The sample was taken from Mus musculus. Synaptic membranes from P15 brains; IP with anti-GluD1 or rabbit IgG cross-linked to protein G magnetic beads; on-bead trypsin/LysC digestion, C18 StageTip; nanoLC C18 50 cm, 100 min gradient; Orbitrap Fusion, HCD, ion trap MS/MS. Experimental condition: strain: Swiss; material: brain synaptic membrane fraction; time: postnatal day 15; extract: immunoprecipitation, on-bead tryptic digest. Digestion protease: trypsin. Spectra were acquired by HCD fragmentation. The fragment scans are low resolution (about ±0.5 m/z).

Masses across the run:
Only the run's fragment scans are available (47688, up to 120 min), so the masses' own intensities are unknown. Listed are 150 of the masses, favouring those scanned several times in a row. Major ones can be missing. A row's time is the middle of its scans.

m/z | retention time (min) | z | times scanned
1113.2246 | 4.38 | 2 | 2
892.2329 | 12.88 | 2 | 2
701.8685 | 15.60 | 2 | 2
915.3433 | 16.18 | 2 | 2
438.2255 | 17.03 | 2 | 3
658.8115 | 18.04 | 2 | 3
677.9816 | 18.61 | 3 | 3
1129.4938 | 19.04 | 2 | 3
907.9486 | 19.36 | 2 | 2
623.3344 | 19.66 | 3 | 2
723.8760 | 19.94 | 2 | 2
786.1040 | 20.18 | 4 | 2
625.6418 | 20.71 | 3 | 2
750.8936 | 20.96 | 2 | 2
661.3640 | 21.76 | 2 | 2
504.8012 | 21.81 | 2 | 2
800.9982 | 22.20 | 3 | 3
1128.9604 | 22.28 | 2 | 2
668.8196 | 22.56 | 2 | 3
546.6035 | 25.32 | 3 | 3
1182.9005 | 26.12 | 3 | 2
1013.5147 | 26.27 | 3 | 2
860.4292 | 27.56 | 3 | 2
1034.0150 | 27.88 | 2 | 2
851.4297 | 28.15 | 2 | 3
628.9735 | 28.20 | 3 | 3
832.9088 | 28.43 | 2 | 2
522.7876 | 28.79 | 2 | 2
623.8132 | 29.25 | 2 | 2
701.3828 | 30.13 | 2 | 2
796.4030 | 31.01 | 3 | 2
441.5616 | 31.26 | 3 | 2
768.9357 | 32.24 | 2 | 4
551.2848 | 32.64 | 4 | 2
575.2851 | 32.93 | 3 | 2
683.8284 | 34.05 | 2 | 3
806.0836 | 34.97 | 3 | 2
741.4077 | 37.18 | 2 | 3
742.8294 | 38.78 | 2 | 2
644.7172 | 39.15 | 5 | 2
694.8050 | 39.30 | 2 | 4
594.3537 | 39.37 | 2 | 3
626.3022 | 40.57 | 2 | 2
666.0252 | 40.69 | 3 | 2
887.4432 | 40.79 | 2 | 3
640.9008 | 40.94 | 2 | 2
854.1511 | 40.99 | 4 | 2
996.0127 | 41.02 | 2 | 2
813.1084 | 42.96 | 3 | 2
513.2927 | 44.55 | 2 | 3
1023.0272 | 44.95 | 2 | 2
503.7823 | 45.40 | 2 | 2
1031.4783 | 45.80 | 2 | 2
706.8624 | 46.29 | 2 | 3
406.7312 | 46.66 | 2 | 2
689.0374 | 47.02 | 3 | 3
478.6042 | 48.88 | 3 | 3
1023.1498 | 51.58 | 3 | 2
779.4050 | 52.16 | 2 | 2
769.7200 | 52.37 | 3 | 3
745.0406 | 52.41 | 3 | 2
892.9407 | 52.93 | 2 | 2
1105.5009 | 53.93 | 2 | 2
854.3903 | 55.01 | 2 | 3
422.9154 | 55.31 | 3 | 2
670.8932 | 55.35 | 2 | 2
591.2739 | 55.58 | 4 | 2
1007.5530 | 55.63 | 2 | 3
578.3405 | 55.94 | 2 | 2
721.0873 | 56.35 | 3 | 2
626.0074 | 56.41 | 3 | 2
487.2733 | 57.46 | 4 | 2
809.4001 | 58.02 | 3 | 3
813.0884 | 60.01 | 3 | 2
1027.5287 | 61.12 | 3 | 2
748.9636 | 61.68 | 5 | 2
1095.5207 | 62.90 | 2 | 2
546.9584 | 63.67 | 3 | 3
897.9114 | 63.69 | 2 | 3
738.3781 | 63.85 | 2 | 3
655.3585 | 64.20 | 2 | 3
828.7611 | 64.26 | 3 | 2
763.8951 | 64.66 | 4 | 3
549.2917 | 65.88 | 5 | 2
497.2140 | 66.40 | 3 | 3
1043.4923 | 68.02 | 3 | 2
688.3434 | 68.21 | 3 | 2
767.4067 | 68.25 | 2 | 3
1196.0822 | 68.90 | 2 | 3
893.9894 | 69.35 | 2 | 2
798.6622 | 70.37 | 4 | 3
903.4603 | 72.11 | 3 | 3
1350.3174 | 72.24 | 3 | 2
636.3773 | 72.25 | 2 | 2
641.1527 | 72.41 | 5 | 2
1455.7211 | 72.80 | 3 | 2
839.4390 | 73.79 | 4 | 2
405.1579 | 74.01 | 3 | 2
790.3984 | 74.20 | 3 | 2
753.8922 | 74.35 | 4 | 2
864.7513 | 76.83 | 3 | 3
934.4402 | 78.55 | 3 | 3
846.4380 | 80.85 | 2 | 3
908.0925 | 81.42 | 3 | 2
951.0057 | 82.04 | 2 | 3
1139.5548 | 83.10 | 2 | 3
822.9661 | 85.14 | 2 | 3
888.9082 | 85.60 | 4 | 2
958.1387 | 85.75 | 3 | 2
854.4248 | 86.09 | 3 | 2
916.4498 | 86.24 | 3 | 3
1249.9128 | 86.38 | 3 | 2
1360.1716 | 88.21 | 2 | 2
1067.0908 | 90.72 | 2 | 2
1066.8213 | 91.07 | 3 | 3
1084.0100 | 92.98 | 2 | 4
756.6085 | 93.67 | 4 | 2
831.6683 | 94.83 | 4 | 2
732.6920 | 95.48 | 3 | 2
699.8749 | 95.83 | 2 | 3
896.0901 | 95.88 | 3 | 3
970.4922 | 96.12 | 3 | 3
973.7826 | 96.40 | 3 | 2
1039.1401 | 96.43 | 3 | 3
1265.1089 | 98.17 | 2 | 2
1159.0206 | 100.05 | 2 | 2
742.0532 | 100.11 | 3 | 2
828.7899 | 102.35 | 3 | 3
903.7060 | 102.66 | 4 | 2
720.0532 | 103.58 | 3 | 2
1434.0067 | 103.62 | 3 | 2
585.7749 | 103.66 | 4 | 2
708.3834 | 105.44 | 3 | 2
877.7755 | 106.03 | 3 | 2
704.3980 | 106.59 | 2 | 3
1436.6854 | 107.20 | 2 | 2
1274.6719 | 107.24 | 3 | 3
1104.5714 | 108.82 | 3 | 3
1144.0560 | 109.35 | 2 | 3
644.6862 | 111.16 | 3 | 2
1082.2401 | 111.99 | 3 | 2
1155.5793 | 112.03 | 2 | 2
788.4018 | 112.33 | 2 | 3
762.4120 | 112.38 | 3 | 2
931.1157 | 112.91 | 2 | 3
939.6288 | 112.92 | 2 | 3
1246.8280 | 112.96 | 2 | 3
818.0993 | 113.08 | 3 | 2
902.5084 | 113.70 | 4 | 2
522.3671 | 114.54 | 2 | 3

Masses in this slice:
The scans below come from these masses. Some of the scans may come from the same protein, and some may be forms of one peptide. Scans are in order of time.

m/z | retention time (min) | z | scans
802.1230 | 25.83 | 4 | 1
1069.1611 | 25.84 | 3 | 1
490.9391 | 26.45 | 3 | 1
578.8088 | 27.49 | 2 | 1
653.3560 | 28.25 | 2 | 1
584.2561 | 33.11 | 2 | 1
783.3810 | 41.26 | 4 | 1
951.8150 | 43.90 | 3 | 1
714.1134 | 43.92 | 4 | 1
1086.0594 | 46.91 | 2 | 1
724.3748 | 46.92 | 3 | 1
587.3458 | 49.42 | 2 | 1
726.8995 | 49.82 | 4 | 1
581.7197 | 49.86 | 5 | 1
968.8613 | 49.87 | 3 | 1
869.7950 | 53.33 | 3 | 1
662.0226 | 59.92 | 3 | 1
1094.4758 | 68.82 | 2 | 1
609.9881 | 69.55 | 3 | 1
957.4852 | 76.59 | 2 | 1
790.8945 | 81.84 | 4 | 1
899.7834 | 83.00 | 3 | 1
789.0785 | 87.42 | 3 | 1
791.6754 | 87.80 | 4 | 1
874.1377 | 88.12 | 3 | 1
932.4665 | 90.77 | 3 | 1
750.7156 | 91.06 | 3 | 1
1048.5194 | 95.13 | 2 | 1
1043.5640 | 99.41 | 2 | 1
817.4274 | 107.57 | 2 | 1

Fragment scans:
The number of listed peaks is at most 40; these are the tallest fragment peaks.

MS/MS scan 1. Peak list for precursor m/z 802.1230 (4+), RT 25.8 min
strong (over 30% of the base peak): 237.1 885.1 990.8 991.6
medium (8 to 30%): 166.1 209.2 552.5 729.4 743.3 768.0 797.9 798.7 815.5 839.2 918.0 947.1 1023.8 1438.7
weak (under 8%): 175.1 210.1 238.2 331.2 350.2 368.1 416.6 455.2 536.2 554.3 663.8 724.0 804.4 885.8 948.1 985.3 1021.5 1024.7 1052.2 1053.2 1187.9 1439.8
Sequence: HVMSVHASGDASHTARDEVDAAESTPTDRR
Conf.: fairly high
Protein: Band 4.1-like protein 3 (Epb41l3, Q9WV92)
Peak labels:
m/z 175.1: y1
m/z 331.2: y2
m/z 166.1: y2²⁺
m/z 552.5: y10²⁺
m/z 724.0: y13²⁺
m/z 729.4: y20³⁺
m/z 839.2: y24³⁺
m/z 885.1: y25³⁺
m/z 918.0: y26³⁺
m/z 947.1: y27³⁺
m/z 990.8: y28³⁺
m/z 1023.8: y29³⁺
m/z 237.1: b2
m/z 368.1: b3
m/z 455.2: b4
m/z 554.3: b5
m/z 1021.5: b10
m/z 1052.2: b20²⁺
m/z 1187.9: b23²⁺
m/z 350.2: b3-H2O
m/z 536.2: b5-H2O
m/z 209.2: a2
m/z 743.3: b22-H2O³⁺ or b22-NH3³⁺
m/z 797.9: precursor-H2O⁴⁺

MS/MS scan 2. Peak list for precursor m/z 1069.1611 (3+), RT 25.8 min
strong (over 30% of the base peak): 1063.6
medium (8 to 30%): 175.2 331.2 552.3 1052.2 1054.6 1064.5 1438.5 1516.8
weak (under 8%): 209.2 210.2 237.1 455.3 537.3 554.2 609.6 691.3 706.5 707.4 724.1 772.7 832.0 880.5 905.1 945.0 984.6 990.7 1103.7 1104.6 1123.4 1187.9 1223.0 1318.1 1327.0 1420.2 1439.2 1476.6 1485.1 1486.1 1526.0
The same neutral mass as scan 1, in a different charge state and at about the same time. Recurring here: that scan's b4, b5, b20²⁺, y1, y2, y10²⁺, y13²⁺ and y28³⁺.
Sequence: HVMSVHASGDASHTARDEVDAAESTPTDRR
Conf.: fairly high
Protein: Band 4.1-like protein 3 (Epb41l3, Q9WV92)
Peak labels:
m/z 175.2: y1
m/z 331.2: y2
m/z 1103.7: y10
m/z 552.3: y10²⁺
m/z 724.1: y13²⁺
m/z 1327.0: y25²⁺
m/z 1485.1: y28²⁺
m/z 990.7: y28³⁺
m/z 237.1: b2
m/z 455.3: b4
m/z 554.2: b5
m/z 691.3: b6
m/z 880.5: b17²⁺
m/z 945.0: b18²⁺
m/z 1052.2: b20²⁺
m/z 1438.5: b28²⁺
m/z 209.2: a2
m/z 1063.6: precursor-H2O³⁺

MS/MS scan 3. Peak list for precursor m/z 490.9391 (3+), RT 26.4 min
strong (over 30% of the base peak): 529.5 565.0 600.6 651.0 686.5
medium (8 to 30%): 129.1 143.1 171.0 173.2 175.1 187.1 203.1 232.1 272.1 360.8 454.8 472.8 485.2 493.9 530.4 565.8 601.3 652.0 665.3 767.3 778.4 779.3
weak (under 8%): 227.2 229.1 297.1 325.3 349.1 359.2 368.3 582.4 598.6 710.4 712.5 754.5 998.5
Sequence: VATAAAGLAVEREGR
Conf.: high
Protein: Synaptotagmin-7 (Syt7, A0A498WGM0)
Peak labels:
m/z 175.1: y1
m/z 232.1: y2
m/z 493.9: y9²⁺
m/z 529.5: y10²⁺
m/z 565.0: y11²⁺
m/z 600.6: y12²⁺
m/z 651.0: y13²⁺
m/z 686.5: y14²⁺
m/z 171.0: b2
m/z 272.1: b3
m/z 485.2: b6
m/z 325.3: b4-H2O
m/z 143.1: a2

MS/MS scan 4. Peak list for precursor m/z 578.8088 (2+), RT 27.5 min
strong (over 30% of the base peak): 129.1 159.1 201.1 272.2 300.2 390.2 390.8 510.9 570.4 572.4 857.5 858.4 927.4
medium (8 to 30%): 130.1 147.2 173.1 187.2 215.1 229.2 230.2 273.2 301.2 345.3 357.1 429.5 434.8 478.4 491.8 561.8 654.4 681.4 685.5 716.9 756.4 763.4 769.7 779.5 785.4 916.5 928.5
Sequence: WITALGHSSGK
Conf.: high
Protein: Rho guanine nucleotide exchange factor 26 (Arhgef26, D3YYY8)
Peak labels:
m/z 147.2: y1
m/z 572.4: y6
m/z 685.5: y7
m/z 756.4: y8
m/z 857.5: y9
m/z 429.5: y9²⁺
m/z 300.2: b2
m/z 779.5: b7
m/z 390.2: b7²⁺
m/z 129.1: y1-H2O
m/z 187.2: y2-NH3
m/z 272.2: a2
m/z 858.4: y9 iso1

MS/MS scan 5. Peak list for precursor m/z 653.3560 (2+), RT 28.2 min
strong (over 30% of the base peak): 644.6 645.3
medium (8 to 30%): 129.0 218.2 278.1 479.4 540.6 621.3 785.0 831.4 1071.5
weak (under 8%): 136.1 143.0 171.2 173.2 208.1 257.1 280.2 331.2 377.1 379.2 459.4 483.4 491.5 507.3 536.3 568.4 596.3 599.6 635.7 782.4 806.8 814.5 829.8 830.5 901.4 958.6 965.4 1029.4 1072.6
Sequence: QPVAQWHQLKA
Conf.: high
Protein: Synaptotagmin-7 (Syt7, A0A498WGM0)
Peak labels:
m/z 218.2: y2
m/z 331.2: y3
m/z 459.4: y4
m/z 596.3: y5
m/z 782.4: y6
m/z 491.5: y8²⁺
m/z 540.6: y9²⁺
m/z 208.1: b2-H2O
m/z 379.2: b4-NH3
m/z 507.3: b5-NH3
m/z 830.5: b7-NH3
m/z 958.6: b8-NH3
m/z 479.4: b8-H2O²⁺
m/z 1071.5: b9-NH3
m/z 644.6: precursor-H2O²⁺
m/z 645.3: precursor-NH3²⁺
m/z 1072.6: b9-NH3 iso1

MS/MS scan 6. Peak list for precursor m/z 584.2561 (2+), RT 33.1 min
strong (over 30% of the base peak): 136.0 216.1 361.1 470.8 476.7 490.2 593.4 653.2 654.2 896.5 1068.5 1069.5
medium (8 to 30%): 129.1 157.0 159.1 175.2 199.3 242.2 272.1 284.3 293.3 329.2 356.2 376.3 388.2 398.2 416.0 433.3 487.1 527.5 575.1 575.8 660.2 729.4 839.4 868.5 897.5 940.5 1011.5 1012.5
Sequence: VGDGWYEGER
Conf.: high
Protein: Rho guanine nucleotide exchange factor 26 (Arhgef26, D3YYY8)
Peak labels:
m/z 175.2: y1
m/z 361.1: y3
m/z 490.2: y4
m/z 653.2: y5
m/z 839.4: y6
m/z 896.5: y7
m/z 1011.5: y8
m/z 1068.5: y9
m/z 157.0: b2
m/z 272.1: b3
m/z 329.2: b4
m/z 660.2: b6-H2O
m/z 129.1: a2
m/z 575.1: precursor-H2O²⁺
m/z 136.0: imm. Y
m/z 159.1: imm. W
m/z 654.2: y5 iso1
m/z 897.5: y7 iso1
m/z 1069.5: y9 iso1

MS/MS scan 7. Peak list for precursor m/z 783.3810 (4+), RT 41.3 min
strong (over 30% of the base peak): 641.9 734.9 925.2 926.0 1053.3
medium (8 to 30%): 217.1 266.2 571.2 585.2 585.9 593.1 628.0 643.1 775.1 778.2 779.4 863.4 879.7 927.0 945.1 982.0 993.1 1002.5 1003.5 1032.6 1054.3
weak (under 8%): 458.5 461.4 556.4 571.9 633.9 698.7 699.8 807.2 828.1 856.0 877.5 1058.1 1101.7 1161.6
Sequence: HQETYGSTQHLPYSEVVTSAPGTMTRPR
Conf.: low
Protein: RIKEN cDNA D430041D05 gene (D430041D05Rik, A0A2R8VKG2), if the peptide is right
Peak labels:
m/z 458.5: y8²⁺
m/z 925.2: y17²⁺
m/z 982.0: y18²⁺
m/z 266.2: b2
m/z 1032.6: b9
m/z 585.2: b10²⁺
m/z 641.9: b11²⁺

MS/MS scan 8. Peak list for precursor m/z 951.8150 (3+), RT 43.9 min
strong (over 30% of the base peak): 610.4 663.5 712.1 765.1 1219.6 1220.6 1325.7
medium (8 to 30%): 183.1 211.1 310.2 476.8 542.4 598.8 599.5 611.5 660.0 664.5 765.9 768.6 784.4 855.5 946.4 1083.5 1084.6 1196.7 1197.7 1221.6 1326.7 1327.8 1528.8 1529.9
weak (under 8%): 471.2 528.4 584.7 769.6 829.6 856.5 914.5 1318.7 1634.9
Sequence: LAARQEDAPMIEPLVPEETKQSSGEK
Conf.: fairly high
Protein: Band 4.1-like protein 3 (Epb41l3, Q9WV92)
Peak labels:
m/z 1219.6: y11
m/z 610.4: y11²⁺
m/z 1318.7: y12
m/z 660.0: y12²⁺
m/z 1528.8: y14
m/z 765.1: y14²⁺
m/z 829.6: y15²⁺
m/z 914.5: y25³⁺
m/z 784.4: b7
m/z 855.5: b8
m/z 476.8: b9²⁺
m/z 1083.5: b10
m/z 542.4: b10²⁺
m/z 1196.7: b11
m/z 598.8: b11²⁺
m/z 1325.7: b12
m/z 663.5: b12²⁺
m/z 712.1: b13²⁺
m/z 768.6: b14²⁺
m/z 1634.9: b15
m/z 856.5: b8 iso1
m/z 1084.6: b10 iso1
m/z 1197.7: b11 iso1
m/z 1220.6: y11 iso1
m/z 1326.7: b12 iso1
m/z 1529.9: y14 iso1

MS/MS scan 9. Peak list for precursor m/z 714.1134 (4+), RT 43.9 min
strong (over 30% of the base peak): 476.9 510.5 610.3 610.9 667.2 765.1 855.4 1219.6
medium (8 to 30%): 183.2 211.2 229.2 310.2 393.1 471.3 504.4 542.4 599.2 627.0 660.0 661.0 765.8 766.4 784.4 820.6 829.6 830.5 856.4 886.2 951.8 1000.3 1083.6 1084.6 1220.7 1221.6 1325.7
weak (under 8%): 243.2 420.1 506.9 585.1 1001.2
Same neutral mass as scan 8, at another charge and at about the same time. Shared peaks include that scan's b10²⁺, b11²⁺, b12, y11, y11²⁺, y12²⁺, y14²⁺ and y15²⁺.
Sequence: LAARQEDAPMIEPLVPEETKQSSGEK
Conf.: fairly high
Protein: Band 4.1-like protein 3 (Epb41l3, Q9WV92)
Peak labels:
m/z 420.1: y4
m/z 1219.6: y11
m/z 610.3: y11²⁺
m/z 660.0: y12²⁺
m/z 765.1: y14²⁺
m/z 510.5: y14³⁺
m/z 829.6: y15²⁺
m/z 886.2: y16²⁺
m/z 951.8: y17²⁺
m/z 1000.3: y18²⁺
m/z 667.2: y18³⁺
m/z 784.4: b7
m/z 393.1: b7²⁺
m/z 855.4: b8
m/z 476.9: b9²⁺
m/z 1083.6: b10
m/z 542.4: b10²⁺
m/z 599.2: b11²⁺
m/z 1325.7: b12
m/z 820.6: y15-H2O²⁺
m/z 585.1: y16-H2O³⁺
m/z 856.4: b8 iso1
m/z 1084.6: b10 iso1
m/z 1220.7: y11 iso1

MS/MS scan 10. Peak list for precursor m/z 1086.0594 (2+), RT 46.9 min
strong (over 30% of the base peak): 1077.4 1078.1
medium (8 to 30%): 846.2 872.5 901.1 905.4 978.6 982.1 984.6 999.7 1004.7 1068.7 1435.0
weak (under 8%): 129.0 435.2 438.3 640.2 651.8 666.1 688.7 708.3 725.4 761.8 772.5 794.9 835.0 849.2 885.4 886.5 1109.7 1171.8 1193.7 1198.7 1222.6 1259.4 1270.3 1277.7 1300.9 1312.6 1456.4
Sequence: QSSATHLFTLTVLSNHASEK
Conf.: fairly high
Protein: Rho guanine nucleotide exchange factor 26 (Arhgef26, D3YYY8)
Peak labels:
m/z 772.5: y7
m/z 885.4: y8
m/z 984.6: y9
m/z 1198.7: y11
m/z 849.2: y15²⁺
m/z 978.6: y18²⁺
m/z 725.4: b7
m/z 872.5: b8
m/z 905.4: b17²⁺
m/z 129.0: y1-H2O
m/z 708.3: b7-NH3
m/z 1068.7: b10-H2O or y10-NH3
m/z 1077.4: precursor-H2O²⁺

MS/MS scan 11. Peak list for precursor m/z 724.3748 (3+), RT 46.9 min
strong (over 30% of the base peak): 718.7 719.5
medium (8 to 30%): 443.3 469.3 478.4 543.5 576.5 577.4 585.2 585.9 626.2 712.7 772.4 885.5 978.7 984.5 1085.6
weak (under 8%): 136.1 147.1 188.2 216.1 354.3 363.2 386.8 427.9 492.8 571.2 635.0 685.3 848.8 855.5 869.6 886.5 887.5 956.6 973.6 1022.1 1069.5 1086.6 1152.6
Same neutral mass as scan 10, at another charge and at about the same time. The peaks in common include scan 10's y7, y8, y9 and y18²⁺.
Sequence: QSSATHLFTLTVLSNHASEK
Conf.: high
Protein: Rho guanine nucleotide exchange factor 26 (Arhgef26, D3YYY8)
Peak labels:
m/z 147.1: y1
m/z 363.2: y3
m/z 571.2: y5
m/z 685.3: y6
m/z 772.4: y7
m/z 386.8: y7²⁺
m/z 885.5: y8
m/z 443.3: y8²⁺
m/z 984.5: y9
m/z 492.8: y9²⁺
m/z 1085.6: y10
m/z 543.5: y10²⁺
m/z 978.7: y18²⁺
m/z 1022.1: y19²⁺
m/z 216.1: b2
m/z 973.6: b9
m/z 1086.6: b10
m/z 869.6: b16²⁺
m/z 478.4: b9-H2O²⁺
m/z 1069.5: b10-NH3
m/z 585.2: b11-H2O²⁺
m/z 635.0: b12-H2O²⁺
m/z 188.2: a2
m/z 718.7: precursor-H2O³⁺
m/z 886.5: y8 iso1

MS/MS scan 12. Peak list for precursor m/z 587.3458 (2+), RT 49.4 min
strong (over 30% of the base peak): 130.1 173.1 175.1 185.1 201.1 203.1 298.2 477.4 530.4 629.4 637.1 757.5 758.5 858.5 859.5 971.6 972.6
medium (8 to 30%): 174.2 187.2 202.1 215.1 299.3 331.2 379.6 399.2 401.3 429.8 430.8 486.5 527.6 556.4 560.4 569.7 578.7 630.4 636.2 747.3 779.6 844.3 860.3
Sequence: TTLTQVEIIR
Conf.: high
Protein: Rho guanine nucleotide exchange factor 26 (Arhgef26, D3YYY8)
Peak labels:
m/z 401.3: y3
m/z 530.4: y4
m/z 629.4: y5
m/z 757.5: y6
m/z 379.6: y6²⁺
m/z 858.5: y7
m/z 429.8: y7²⁺
m/z 971.6: y8
m/z 486.5: y8²⁺
m/z 203.1: b2
m/z 185.1: b2-H2O
m/z 298.2: b3-H2O
m/z 399.2: b4-H2O
m/z 175.1: y1 or a2
m/z 578.7: precursor-H2O²⁺
m/z 630.4: y5 iso1
m/z 758.5: y6 iso1
m/z 972.6: y8 iso1

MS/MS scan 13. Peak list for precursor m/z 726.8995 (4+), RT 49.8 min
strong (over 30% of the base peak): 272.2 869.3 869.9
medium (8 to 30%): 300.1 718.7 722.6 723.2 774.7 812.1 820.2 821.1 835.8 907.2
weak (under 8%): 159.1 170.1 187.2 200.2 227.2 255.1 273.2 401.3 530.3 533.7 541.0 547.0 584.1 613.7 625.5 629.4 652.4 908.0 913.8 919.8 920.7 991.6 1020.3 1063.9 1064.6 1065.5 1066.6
Sequence: WITALGHSSGKQPPDRTTLTQVEIIR
Conf.: fairly high
Protein: Rho guanine nucleotide exchange factor 26 (Arhgef26, D3YYY8)
Peak labels:
m/z 530.3: y4
m/z 629.4: y5
m/z 723.2: y12²⁺
m/z 820.2: y14²⁺
m/z 1020.3: y18²⁺
m/z 1063.9: y19²⁺
m/z 812.1: y22³⁺
m/z 869.3: y24³⁺
m/z 907.2: y25³⁺
m/z 300.1: b2
m/z 272.2: a2
m/z 835.8: y23³⁺ or b23³⁺

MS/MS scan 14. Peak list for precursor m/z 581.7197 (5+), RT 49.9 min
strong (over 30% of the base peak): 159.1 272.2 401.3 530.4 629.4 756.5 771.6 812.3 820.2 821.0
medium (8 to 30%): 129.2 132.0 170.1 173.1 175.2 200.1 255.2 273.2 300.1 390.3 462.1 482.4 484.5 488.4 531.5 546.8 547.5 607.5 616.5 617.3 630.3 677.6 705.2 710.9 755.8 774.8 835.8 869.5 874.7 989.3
The same neutral mass as scan 13, in a different charge state and at about the same time. Shared peaks include scan 13's b2, y4, y5, y14²⁺ and y24³⁺.
Sequence: WITALGHSSGKQPPDRTTLTQVEIIR
Conf.: fairly high
Protein: Rho guanine nucleotide exchange factor 26 (Arhgef26, D3YYY8)
Peak labels:
m/z 175.2: y1
m/z 401.3: y3
m/z 530.4: y4
m/z 629.4: y5
m/z 771.6: y13²⁺
m/z 820.2: y14²⁺
m/z 869.5: y24³⁺
m/z 300.1: b2
m/z 390.3: b7²⁺
m/z 272.2: a2
m/z 835.8: y23³⁺ or b23³⁺
m/z 159.1: imm. W
m/z 531.5: y4 iso1
m/z 630.3: y5 iso1

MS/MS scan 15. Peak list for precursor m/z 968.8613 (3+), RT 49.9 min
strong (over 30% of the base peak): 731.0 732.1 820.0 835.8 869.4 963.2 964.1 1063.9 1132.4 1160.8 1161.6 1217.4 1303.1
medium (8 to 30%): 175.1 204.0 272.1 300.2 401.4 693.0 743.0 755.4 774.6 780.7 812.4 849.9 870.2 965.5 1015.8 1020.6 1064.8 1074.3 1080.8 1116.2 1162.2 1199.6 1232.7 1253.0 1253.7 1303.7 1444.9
The same neutral mass as scan 14, in a different charge state and at about the same time. The peaks in common include that scan's b2, y1, y14²⁺ and y24³⁺.
Sequence: WITALGHSSGKQPPDRTTLTQVEIIR
Conf.: fairly high
Protein: Rho guanine nucleotide exchange factor 26 (Arhgef26, D3YYY8)
Peak labels:
m/z 175.1: y1
m/z 1444.9: y12
m/z 820.0: y14²⁺
m/z 1020.6: y18²⁺
m/z 1063.9: y19²⁺
m/z 1132.4: y20²⁺
m/z 755.4: y20³⁺
m/z 1160.8: y21²⁺
m/z 1217.4: y22²⁺
m/z 1303.1: y24²⁺
m/z 869.4: y24³⁺
m/z 300.2: b2
m/z 731.0: b14²⁺
m/z 272.1: a2
m/z 401.4: y3 or b3
m/z 835.8: y23³⁺ or b23³⁺
m/z 1253.0: y23²⁺ or b23²⁺
m/z 963.2: precursor-H2O³⁺

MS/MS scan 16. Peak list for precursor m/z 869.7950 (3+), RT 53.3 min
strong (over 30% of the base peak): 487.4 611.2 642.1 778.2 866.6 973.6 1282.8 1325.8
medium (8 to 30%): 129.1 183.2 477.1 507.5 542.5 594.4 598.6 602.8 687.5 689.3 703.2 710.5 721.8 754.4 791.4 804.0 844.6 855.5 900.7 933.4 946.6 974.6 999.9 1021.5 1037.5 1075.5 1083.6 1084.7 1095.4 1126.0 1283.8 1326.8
Sequence: LAARQEDAPMIEPLVPEEKLETK
Conf.: fairly high
Protein: a variant or close relative of Band 4.1-like protein 3 (Epb41l3, Q9WV92)
Peak labels:
m/z 973.6: y8
m/z 487.4: y8²⁺
m/z 1282.8: y11
m/z 642.1: y11²⁺
m/z 855.5: b8
m/z 477.1: b9²⁺
m/z 1083.6: b10
m/z 542.5: b10²⁺
m/z 1325.8: b12
m/z 866.6: b16²⁺
m/z 974.6: y8 iso1
m/z 1084.7: b10 iso1
m/z 1283.8: y11 iso1
m/z 1326.8: b12 iso1

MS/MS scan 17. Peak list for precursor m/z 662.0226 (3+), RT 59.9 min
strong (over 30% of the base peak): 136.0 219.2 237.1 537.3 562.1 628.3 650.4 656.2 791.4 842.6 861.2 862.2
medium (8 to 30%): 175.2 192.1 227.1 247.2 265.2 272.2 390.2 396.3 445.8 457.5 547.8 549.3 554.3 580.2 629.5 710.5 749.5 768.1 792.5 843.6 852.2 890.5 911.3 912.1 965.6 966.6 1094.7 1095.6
Sequence: RGELTAYVEDTVLFSKR
Conf.: high
Protein: Rho guanine nucleotide exchange factor 26 (Arhgef26, D3YYY8)
Peak labels:
m/z 175.2: y1
m/z 390.2: y3
m/z 537.3: y4
m/z 650.4: y5
m/z 749.5: y6
m/z 965.6: y8
m/z 1094.7: y9
m/z 547.8: y9²⁺
m/z 628.3: b6
m/z 791.4: b7
m/z 396.3: b7²⁺
m/z 890.5: b8
m/z 445.8: b8²⁺
m/z 656.2: precursor-H2O³⁺
m/z 136.0: imm. Y
m/z 792.5: b7 iso1
m/z 966.6: y8 iso1
m/z 1095.6: y9 iso1

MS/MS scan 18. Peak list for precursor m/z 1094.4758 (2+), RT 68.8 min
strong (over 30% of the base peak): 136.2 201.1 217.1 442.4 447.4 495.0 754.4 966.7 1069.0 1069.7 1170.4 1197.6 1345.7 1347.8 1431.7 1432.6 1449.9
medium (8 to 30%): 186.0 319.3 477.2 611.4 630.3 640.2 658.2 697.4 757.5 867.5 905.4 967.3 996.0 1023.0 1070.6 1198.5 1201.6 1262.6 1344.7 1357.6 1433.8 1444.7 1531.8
Sequence: SEYDYVSFQSDIGSYQSGR
Conf.: high
Protein: Secreted frizzled-related protein 1 (Sfrp1, Q8C4U3)
Peak labels:
m/z 319.3: y3
m/z 447.4: y4
m/z 697.4: y6
m/z 754.4: y7
m/z 867.5: y8
m/z 1069.7: y10
m/z 1197.6: y11
m/z 1344.7: y12
m/z 1431.7: y13
m/z 217.1: b2
m/z 495.0: b4
m/z 658.2: b5
m/z 757.5: b6
m/z 477.2: b4-H2O
m/z 640.2: b5-H2O
m/z 630.3: a5
m/z 136.2: imm. Y
m/z 1070.6: y10 iso1
m/z 1198.5: y11 iso1
m/z 1432.6: y13 iso1

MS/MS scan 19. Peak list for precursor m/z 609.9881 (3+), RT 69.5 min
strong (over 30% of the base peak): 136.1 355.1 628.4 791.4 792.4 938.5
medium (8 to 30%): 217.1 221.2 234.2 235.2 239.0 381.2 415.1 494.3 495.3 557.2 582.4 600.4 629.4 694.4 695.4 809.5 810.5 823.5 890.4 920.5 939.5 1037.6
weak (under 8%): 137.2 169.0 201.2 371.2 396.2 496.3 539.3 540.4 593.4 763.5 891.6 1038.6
Relative to scan 17, this peptide measures about 156.10 Da lighter. Recurring here: scan 17's b6, b7 and b8. Moved by the same mass: that scan's y3 to 234.2 (y2 here), y4 to 381.2 (y3 here), y5 to 494.3 (y4 here), y6 to 593.4 (y5 here), y8 to 809.5 (y7 here).
Sequence: RGELTAYVEDTVLFSK
Conf.: high
Protein: Rho guanine nucleotide exchange factor 26 (Arhgef26, D3YYY8)
Peak labels:
m/z 234.2: y2
m/z 381.2: y3
m/z 494.3: y4
m/z 593.4: y5
m/z 694.4: y6
m/z 809.5: y7
m/z 938.5: y8
m/z 1037.6: y9
m/z 557.2: b5
m/z 628.4: b6
m/z 791.4: b7
m/z 890.4: b8
m/z 217.1: y2-NH3
m/z 920.5: y8-H2O
m/z 539.3: b5-H2O
m/z 540.4: b5-NH3
m/z 763.5: a7
m/z 136.1: imm. Y
m/z 629.4: b6 iso1
m/z 792.4: b7 iso1
m/z 810.5: y7 iso1
m/z 891.6: b8 iso1
m/z 939.5: y8 iso1
m/z 1038.6: y9 iso1

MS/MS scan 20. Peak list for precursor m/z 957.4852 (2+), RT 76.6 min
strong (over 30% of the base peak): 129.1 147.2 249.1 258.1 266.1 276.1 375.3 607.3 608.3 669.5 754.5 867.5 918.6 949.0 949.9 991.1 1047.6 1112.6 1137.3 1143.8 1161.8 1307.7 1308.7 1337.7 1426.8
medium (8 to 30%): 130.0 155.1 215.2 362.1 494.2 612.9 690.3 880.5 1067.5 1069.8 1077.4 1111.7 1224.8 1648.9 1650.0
Sequence: HQNNIFIEDISDIVEK
Conf.: high
Protein: Rho guanine nucleotide exchange factor 26 (Arhgef26, D3YYY8)
Peak labels:
m/z 147.2: y1
m/z 276.1: y2
m/z 375.3: y3
m/z 690.3: y6
m/z 918.6: y8
m/z 1047.6: y9
m/z 1307.7: y11
m/z 1648.9: y14
m/z 266.1: b2
m/z 494.2: b4
m/z 607.3: b5
m/z 754.5: b6
m/z 867.5: b7
m/z 1111.7: b9
m/z 1224.8: b10
m/z 612.9: b10²⁺
m/z 1426.8: b12
m/z 129.1: y1-H2O
m/z 249.1: b2-NH3
m/z 362.1: b3-H2O
m/z 949.0: precursor-H2O²⁺
m/z 1308.7: y11 iso1
m/z 1650.0: y14 iso1

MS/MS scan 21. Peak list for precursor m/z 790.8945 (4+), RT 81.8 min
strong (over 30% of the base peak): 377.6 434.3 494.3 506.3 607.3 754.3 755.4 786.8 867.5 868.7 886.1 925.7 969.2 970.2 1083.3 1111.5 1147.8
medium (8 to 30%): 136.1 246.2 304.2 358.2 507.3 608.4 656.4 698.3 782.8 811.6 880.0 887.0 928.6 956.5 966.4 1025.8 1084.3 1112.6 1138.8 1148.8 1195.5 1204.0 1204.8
Compared with scan 20, the neutral mass is about 1246.59 Da heavier. The peaks in common include scan 20's b4, b5, b6, b7 and b9.
Sequence: HQNNIFIEDISDIVEKHTASTFDPYVK
Conf.: fairly high
Protein: Rho guanine nucleotide exchange factor 26 (Arhgef26, D3YYY8)
Peak labels:
m/z 246.2: y2
m/z 506.3: y4
m/z 956.5: y8
m/z 811.6: y14²⁺
m/z 925.7: y16²⁺
m/z 969.2: y17²⁺
m/z 1025.8: y18²⁺
m/z 1083.3: y19²⁺
m/z 1147.8: y20²⁺
m/z 1204.0: y21²⁺
m/z 494.3: b4
m/z 607.3: b5
m/z 304.2: b5²⁺
m/z 754.3: b6
m/z 377.6: b6²⁺
m/z 867.5: b7
m/z 434.3: b7²⁺
m/z 1111.5: b9
m/z 656.4: b11²⁺
m/z 886.1: b23³⁺
m/z 136.1: imm. Y
m/z 507.3: y4 iso1
m/z 608.4: b5 iso1
m/z 755.4: b6 iso1
m/z 1112.6: b9 iso1

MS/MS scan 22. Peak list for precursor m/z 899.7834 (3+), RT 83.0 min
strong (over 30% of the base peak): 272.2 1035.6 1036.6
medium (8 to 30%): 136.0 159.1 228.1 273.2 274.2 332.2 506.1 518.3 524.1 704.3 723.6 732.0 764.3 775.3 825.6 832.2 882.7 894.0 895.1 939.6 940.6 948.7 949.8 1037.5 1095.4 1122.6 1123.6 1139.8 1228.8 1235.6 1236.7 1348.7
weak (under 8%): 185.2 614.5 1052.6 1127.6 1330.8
Sequence: WSSYPPKEFILNISPYAPYGDPR
Conf.: high
Protein: Synaptotagmin-7 (Syt7, A0A498WGM0)
Peak labels:
m/z 272.2: y2
m/z 704.3: y6
m/z 775.3: y7
m/z 1035.6: y9
m/z 518.3: y9²⁺
m/z 524.1: b4
m/z 1348.7: b11
m/z 1127.6: b19²⁺
m/z 185.2: y3-H2O²⁺
m/z 506.1: b4-H2O
m/z 1330.8: b11-H2O
m/z 732.0: y13²⁺ or b12²⁺
m/z 1122.6: y10 or b9
m/z 1235.6: y11 or b10
m/z 894.0: precursor-H2O³⁺
m/z 136.0: imm. Y
m/z 159.1: imm. W
m/z 1036.6: y9 iso1

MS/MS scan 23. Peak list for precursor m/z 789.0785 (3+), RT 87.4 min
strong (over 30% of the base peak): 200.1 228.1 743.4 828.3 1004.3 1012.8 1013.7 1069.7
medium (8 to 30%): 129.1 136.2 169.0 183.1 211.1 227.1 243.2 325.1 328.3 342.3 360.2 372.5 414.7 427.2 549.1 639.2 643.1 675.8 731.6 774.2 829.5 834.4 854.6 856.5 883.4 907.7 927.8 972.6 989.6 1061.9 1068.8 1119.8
Sequence: NLNPIFNESFAFDIPTEKLR
Conf.: fairly high
Protein: Synaptotagmin-7 (Syt7, A0A498WGM0)
Peak labels:
m/z 743.4: y6
m/z 372.5: y6²⁺
m/z 856.5: y7
m/z 834.4: y14²⁺
m/z 907.7: y15²⁺
m/z 643.1: y16³⁺
m/z 1012.8: y17²⁺
m/z 1069.7: y18²⁺
m/z 228.1: b2
m/z 342.3: b3
m/z 211.1: b2-NH3
m/z 325.1: b3-NH3
m/z 200.1: a2

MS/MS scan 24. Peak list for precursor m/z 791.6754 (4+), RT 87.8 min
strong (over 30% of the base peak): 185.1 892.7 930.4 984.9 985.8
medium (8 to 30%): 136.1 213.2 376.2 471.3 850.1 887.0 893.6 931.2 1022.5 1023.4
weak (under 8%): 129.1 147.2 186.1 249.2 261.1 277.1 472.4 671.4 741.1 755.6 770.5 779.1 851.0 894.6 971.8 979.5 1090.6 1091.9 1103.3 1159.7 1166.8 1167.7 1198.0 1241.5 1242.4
Sequence: VLYLQVLDYDRFSRNDPIGEVSIPLNK
Conf.: high
Protein: Synaptotagmin-7 (Syt7, A0A498WGM0)
Peak labels:
m/z 147.2: y1
m/z 261.1: y2
m/z 471.3: y4
m/z 671.4: y6
m/z 770.5: y7
m/z 1166.8: y11
m/z 971.8: y17²⁺
m/z 850.1: y22³⁺
m/z 892.7: y23³⁺
m/z 930.4: y24³⁺
m/z 984.9: y25³⁺
m/z 1022.5: y26³⁺
m/z 213.2: b2
m/z 376.2: b3
m/z 1198.0: b20²⁺
m/z 129.1: y1-H2O
m/z 1090.6: b9-NH3
m/z 185.1: a2
m/z 136.1: imm. Y
m/z 472.4: y4 iso1
m/z 1167.7: y11 iso1

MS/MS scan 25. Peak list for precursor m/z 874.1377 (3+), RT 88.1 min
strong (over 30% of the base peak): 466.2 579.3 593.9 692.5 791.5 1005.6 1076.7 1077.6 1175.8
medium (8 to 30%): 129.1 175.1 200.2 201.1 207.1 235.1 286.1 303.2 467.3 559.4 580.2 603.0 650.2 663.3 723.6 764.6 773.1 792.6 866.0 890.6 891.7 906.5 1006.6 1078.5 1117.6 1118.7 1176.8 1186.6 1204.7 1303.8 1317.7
Sequence: SFTAKQPDELSLQVADVVLIYQR
Conf.: high
Protein: Rho guanine nucleotide exchange factor 26 (Arhgef26, D3YYY8)
Peak labels:
m/z 175.1: y1
m/z 303.2: y2
m/z 466.2: y3
m/z 579.3: y4
m/z 692.5: y5
m/z 791.5: y6
m/z 890.6: y7
m/z 1005.6: y8
m/z 1076.7: y9
m/z 1175.8: y10
m/z 1303.8: y11
m/z 235.1: b2
m/z 663.3: b6
m/z 1117.6: b10
m/z 559.4: b10²⁺
m/z 1204.7: b11
m/z 603.0: b11²⁺
m/z 1317.7: b12
m/z 723.6: b13²⁺
m/z 773.1: b14²⁺
m/z 866.0: b16²⁺
m/z 286.1: y2-NH3
m/z 1186.6: b11-H2O
m/z 593.9: b11-H2O²⁺
m/z 906.5: b17-H2O²⁺
m/z 207.1: a2
m/z 467.3: y3 iso1
m/z 580.2: y4 iso1
m/z 792.6: y6 iso1
m/z 891.7: y7 iso1
m/z 1006.6: y8 iso1
m/z 1077.6: y9 iso1
m/z 1118.7: b10 iso1
m/z 1176.8: y10 iso1

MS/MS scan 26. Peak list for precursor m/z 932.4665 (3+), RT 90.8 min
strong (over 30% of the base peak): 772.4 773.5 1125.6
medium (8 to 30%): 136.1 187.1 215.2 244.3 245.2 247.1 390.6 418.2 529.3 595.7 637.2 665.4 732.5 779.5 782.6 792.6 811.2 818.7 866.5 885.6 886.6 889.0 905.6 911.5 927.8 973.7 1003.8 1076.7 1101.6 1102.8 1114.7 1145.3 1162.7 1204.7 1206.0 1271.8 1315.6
Sequence: LSLNFEDSTLSTATTLESIPSSAGEPK
Conf.: fairly high
Protein: a variant or close relative of Synaptotagmin-7 (Syt7, A0A498WGM0)
Peak labels:
m/z 244.3: y2
m/z 772.4: y8
m/z 885.6: y9
m/z 1101.6: y11
m/z 1315.6: y13
m/z 782.6: b15-H2O²⁺
m/z 1003.8: b19-H2O²⁺
m/z 773.5: y8 iso1

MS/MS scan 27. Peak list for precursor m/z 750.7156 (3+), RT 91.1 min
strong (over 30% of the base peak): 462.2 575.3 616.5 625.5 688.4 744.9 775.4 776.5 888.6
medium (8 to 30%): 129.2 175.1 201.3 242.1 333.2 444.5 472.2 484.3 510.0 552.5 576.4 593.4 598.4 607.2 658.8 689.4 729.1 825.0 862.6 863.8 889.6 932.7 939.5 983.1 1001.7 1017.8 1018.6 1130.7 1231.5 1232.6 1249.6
Sequence: QSSGEKLMDGSEILSLLESAR
Conf.: high
Protein: Band 4.1-like protein 3 (Epb41l3, Q9WV92)
Peak labels:
m/z 175.1: y1
m/z 333.2: y3
m/z 462.2: y4
m/z 575.3: y5
m/z 688.4: y6
m/z 775.4: y7
m/z 888.6: y8
m/z 1001.7: y9
m/z 1130.7: y10
m/z 1249.6: b12
m/z 625.5: b12²⁺
m/z 472.2: b5-NH3
m/z 1231.5: b12-H2O
m/z 616.5: b12-H2O²⁺
m/z 744.9: precursor-H2O³⁺
m/z 576.4: y5 iso1
m/z 689.4: y6 iso1
m/z 776.5: y7 iso1
m/z 889.6: y8 iso1

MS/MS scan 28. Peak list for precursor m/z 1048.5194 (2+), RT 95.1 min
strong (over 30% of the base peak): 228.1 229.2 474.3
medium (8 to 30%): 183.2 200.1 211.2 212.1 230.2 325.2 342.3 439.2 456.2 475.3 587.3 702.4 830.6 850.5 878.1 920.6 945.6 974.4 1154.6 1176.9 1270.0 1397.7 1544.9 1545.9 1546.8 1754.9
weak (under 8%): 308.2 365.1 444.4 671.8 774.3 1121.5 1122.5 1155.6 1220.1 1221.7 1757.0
Compared with scan 23, this peptide measures about 269.19 Da lighter. Recurring here: scan 23's b2 and b3. Shifted by that mass, divided by the ion's charge: that scan's y6 to 474.3 (y4 here), y7 to 587.3 (y5 here), y17²⁺ to 878.1 (y15²⁺ here).
Sequence: NLNPIFNESFAFDIPTEK
Conf.: high
Protein: Synaptotagmin-7 (Syt7, A0A498WGM0)
Peak labels:
m/z 474.3: y4
m/z 587.3: y5
m/z 702.4: y6
m/z 920.6: y8
m/z 1154.6: y10
m/z 1397.7: y12
m/z 1544.9: y13
m/z 1754.9: y15
m/z 878.1: y15²⁺
m/z 228.1: b2
m/z 342.3: b3
m/z 439.2: b4
m/z 456.2: y4-H2O
m/z 211.2: b2-NH3
m/z 325.2: b3-NH3
m/z 200.1: a2
m/z 475.3: y4 iso1
m/z 1155.6: y10 iso1
m/z 1545.9: y13 iso1

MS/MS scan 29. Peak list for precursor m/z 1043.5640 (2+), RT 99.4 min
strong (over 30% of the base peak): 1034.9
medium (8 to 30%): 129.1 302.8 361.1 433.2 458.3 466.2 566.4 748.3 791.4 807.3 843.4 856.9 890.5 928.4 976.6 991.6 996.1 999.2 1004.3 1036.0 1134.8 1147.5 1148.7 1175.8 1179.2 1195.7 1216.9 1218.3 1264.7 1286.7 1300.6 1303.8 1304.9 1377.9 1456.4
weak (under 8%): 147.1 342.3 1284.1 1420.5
Against scan 25, this peptide measures about 534.28 Da lighter. Shared peaks include scan 25's y3, y6, y7, y10 and y11.
Sequence: QPDELSLQVADVVLIYQR
Conf.: fairly high
Protein: Rho guanine nucleotide exchange factor 26 (Arhgef26, D3YYY8)
Peak labels:
m/z 466.2: y3
m/z 791.4: y6
m/z 890.5: y7
m/z 1175.8: y10
m/z 1303.8: y11
m/z 1286.7: y11-NH3
m/z 566.4: b5-NH3
m/z 1034.9: precursor-H2O²⁺
m/z 1304.9: y11 iso1

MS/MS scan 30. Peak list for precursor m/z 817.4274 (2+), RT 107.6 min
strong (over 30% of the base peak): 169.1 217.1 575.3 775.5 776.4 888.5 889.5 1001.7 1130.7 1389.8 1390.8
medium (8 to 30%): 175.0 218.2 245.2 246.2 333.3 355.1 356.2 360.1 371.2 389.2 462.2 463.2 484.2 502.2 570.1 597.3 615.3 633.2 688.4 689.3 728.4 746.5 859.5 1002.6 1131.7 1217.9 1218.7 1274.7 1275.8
Compared with scan 27, this peptide measures about 616.28 Da lighter. Recurring here: that scan's y3, y4, y5, y6, y7, y8, y9 and y10. Moved by the same mass: scan 27's b12 to 633.2 (b6 here).
Sequence: LMDGSEILSLLESAR
Conf.: high
Protein: Band 4.1-like protein 3 (Epb41l3, Q9WV92)
Peak labels:
m/z 175.0: y1
m/z 333.3: y3
m/z 462.2: y4
m/z 575.3: y5
m/z 688.4: y6
m/z 775.5: y7
m/z 888.5: y8
m/z 1001.7: y9
m/z 1130.7: y10
m/z 1217.9: y11
m/z 1274.7: y12
m/z 1389.8: y13
m/z 245.2: b2
m/z 360.1: b3
m/z 633.2: b6
m/z 746.5: b7
m/z 859.5: b8
m/z 615.3: b6-H2O
m/z 728.4: b7-H2O
m/z 217.1: a2
m/z 389.2: a4
m/z 463.2: y4 iso1
m/z 689.3: y6 iso1
m/z 776.4: y7 iso1
m/z 889.5: y8 iso1
m/z 1002.6: y9 iso1
m/z 1131.7: y10 iso1
m/z 1218.7: y11 iso1
m/z 1275.8: y12 iso1
m/z 1390.8: y13 iso1

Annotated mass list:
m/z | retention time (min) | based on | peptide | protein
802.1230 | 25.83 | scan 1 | HVMSVHASGDASHTARDEVDAAESTPTDRR | Epb41l3
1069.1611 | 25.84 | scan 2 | HVMSVHASGDASHTARDEVDAAESTPTDRR | Epb41l3
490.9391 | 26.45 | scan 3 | VATAAAGLAVEREGR | Syt7
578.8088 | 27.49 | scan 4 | WITALGHSSGK | Arhgef26
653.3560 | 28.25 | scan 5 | QPVAQWHQLKA | Syt7
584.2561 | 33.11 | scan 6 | VGDGWYEGER | Arhgef26
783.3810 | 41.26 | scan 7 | HQETYGSTQHLPYSEVVTSAPGTMTRPR (uncertain) | RIKEN cDNA D430041D05 gene (A0A2R8VKG2), if the peptide is right
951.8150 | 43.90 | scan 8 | LAARQEDAPMIEPLVPEETKQSSGEK | Epb41l3
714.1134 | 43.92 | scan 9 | LAARQEDAPMIEPLVPEETKQSSGEK | Epb41l3
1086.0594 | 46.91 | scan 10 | QSSATHLFTLTVLSNHASEK | Arhgef26
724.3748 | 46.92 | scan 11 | QSSATHLFTLTVLSNHASEK | Arhgef26
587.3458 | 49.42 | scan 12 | TTLTQVEIIR | Arhgef26
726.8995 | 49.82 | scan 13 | WITALGHSSGKQPPDRTTLTQVEIIR | Arhgef26
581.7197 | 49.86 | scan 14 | WITALGHSSGKQPPDRTTLTQVEIIR | Arhgef26
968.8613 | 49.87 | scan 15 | WITALGHSSGKQPPDRTTLTQVEIIR | Arhgef26
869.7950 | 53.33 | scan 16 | LAARQEDAPMIEPLVPEEKLETK | a variant or close relative of Epb41l3
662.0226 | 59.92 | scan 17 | RGELTAYVEDTVLFSKR | Arhgef26
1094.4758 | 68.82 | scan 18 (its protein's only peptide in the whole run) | SEYDYVSFQSDIGSYQSGR | Sfrp1 (rests on one peptide)
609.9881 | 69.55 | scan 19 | RGELTAYVEDTVLFSK | Arhgef26
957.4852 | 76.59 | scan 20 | HQNNIFIEDISDIVEK | Arhgef26
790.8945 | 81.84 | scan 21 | HQNNIFIEDISDIVEKHTASTFDPYVK | Arhgef26
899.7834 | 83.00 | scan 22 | WSSYPPKEFILNISPYAPYGDPR | Syt7
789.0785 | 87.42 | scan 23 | NLNPIFNESFAFDIPTEKLR | Syt7
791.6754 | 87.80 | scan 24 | VLYLQVLDYDRFSRNDPIGEVSIPLNK | Syt7
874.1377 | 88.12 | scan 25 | SFTAKQPDELSLQVADVVLIYQR | Arhgef26
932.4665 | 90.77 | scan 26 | LSLNFEDSTLSTATTLESIPSSAGEPK | a variant or close relative of Syt7
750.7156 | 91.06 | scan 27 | QSSGEKLMDGSEILSLLESAR | Epb41l3
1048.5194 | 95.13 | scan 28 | NLNPIFNESFAFDIPTEK | Syt7
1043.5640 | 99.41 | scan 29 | QPDELSLQVADVVLIYQR | Arhgef26
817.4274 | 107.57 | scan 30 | LMDGSEILSLLESAR | Epb41l3

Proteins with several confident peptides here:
- Scans 1, 2, 8, 9, 16, 27 and 30: 5 peptides of Band 4.1-like protein 3 (Epb41l3, Q9WV92) or of its close relatives.
- Scans 3, 5, 22, 23, 24, 26 and 28: 7 peptides of Synaptotagmin-7 (Syt7, A0A498WGM0) or of its close relatives.
- Scans 4, 6, 10, 11, 12, 13, 14, 15, 17, 19, 20, 21, 25 and 29: 11 peptides of Rho guanine nucleotide exchange factor 26 (Arhgef26, D3YYY8). These scans cover residues 503-529, 657-673, 736-755 and 771-829 of its 869 residues.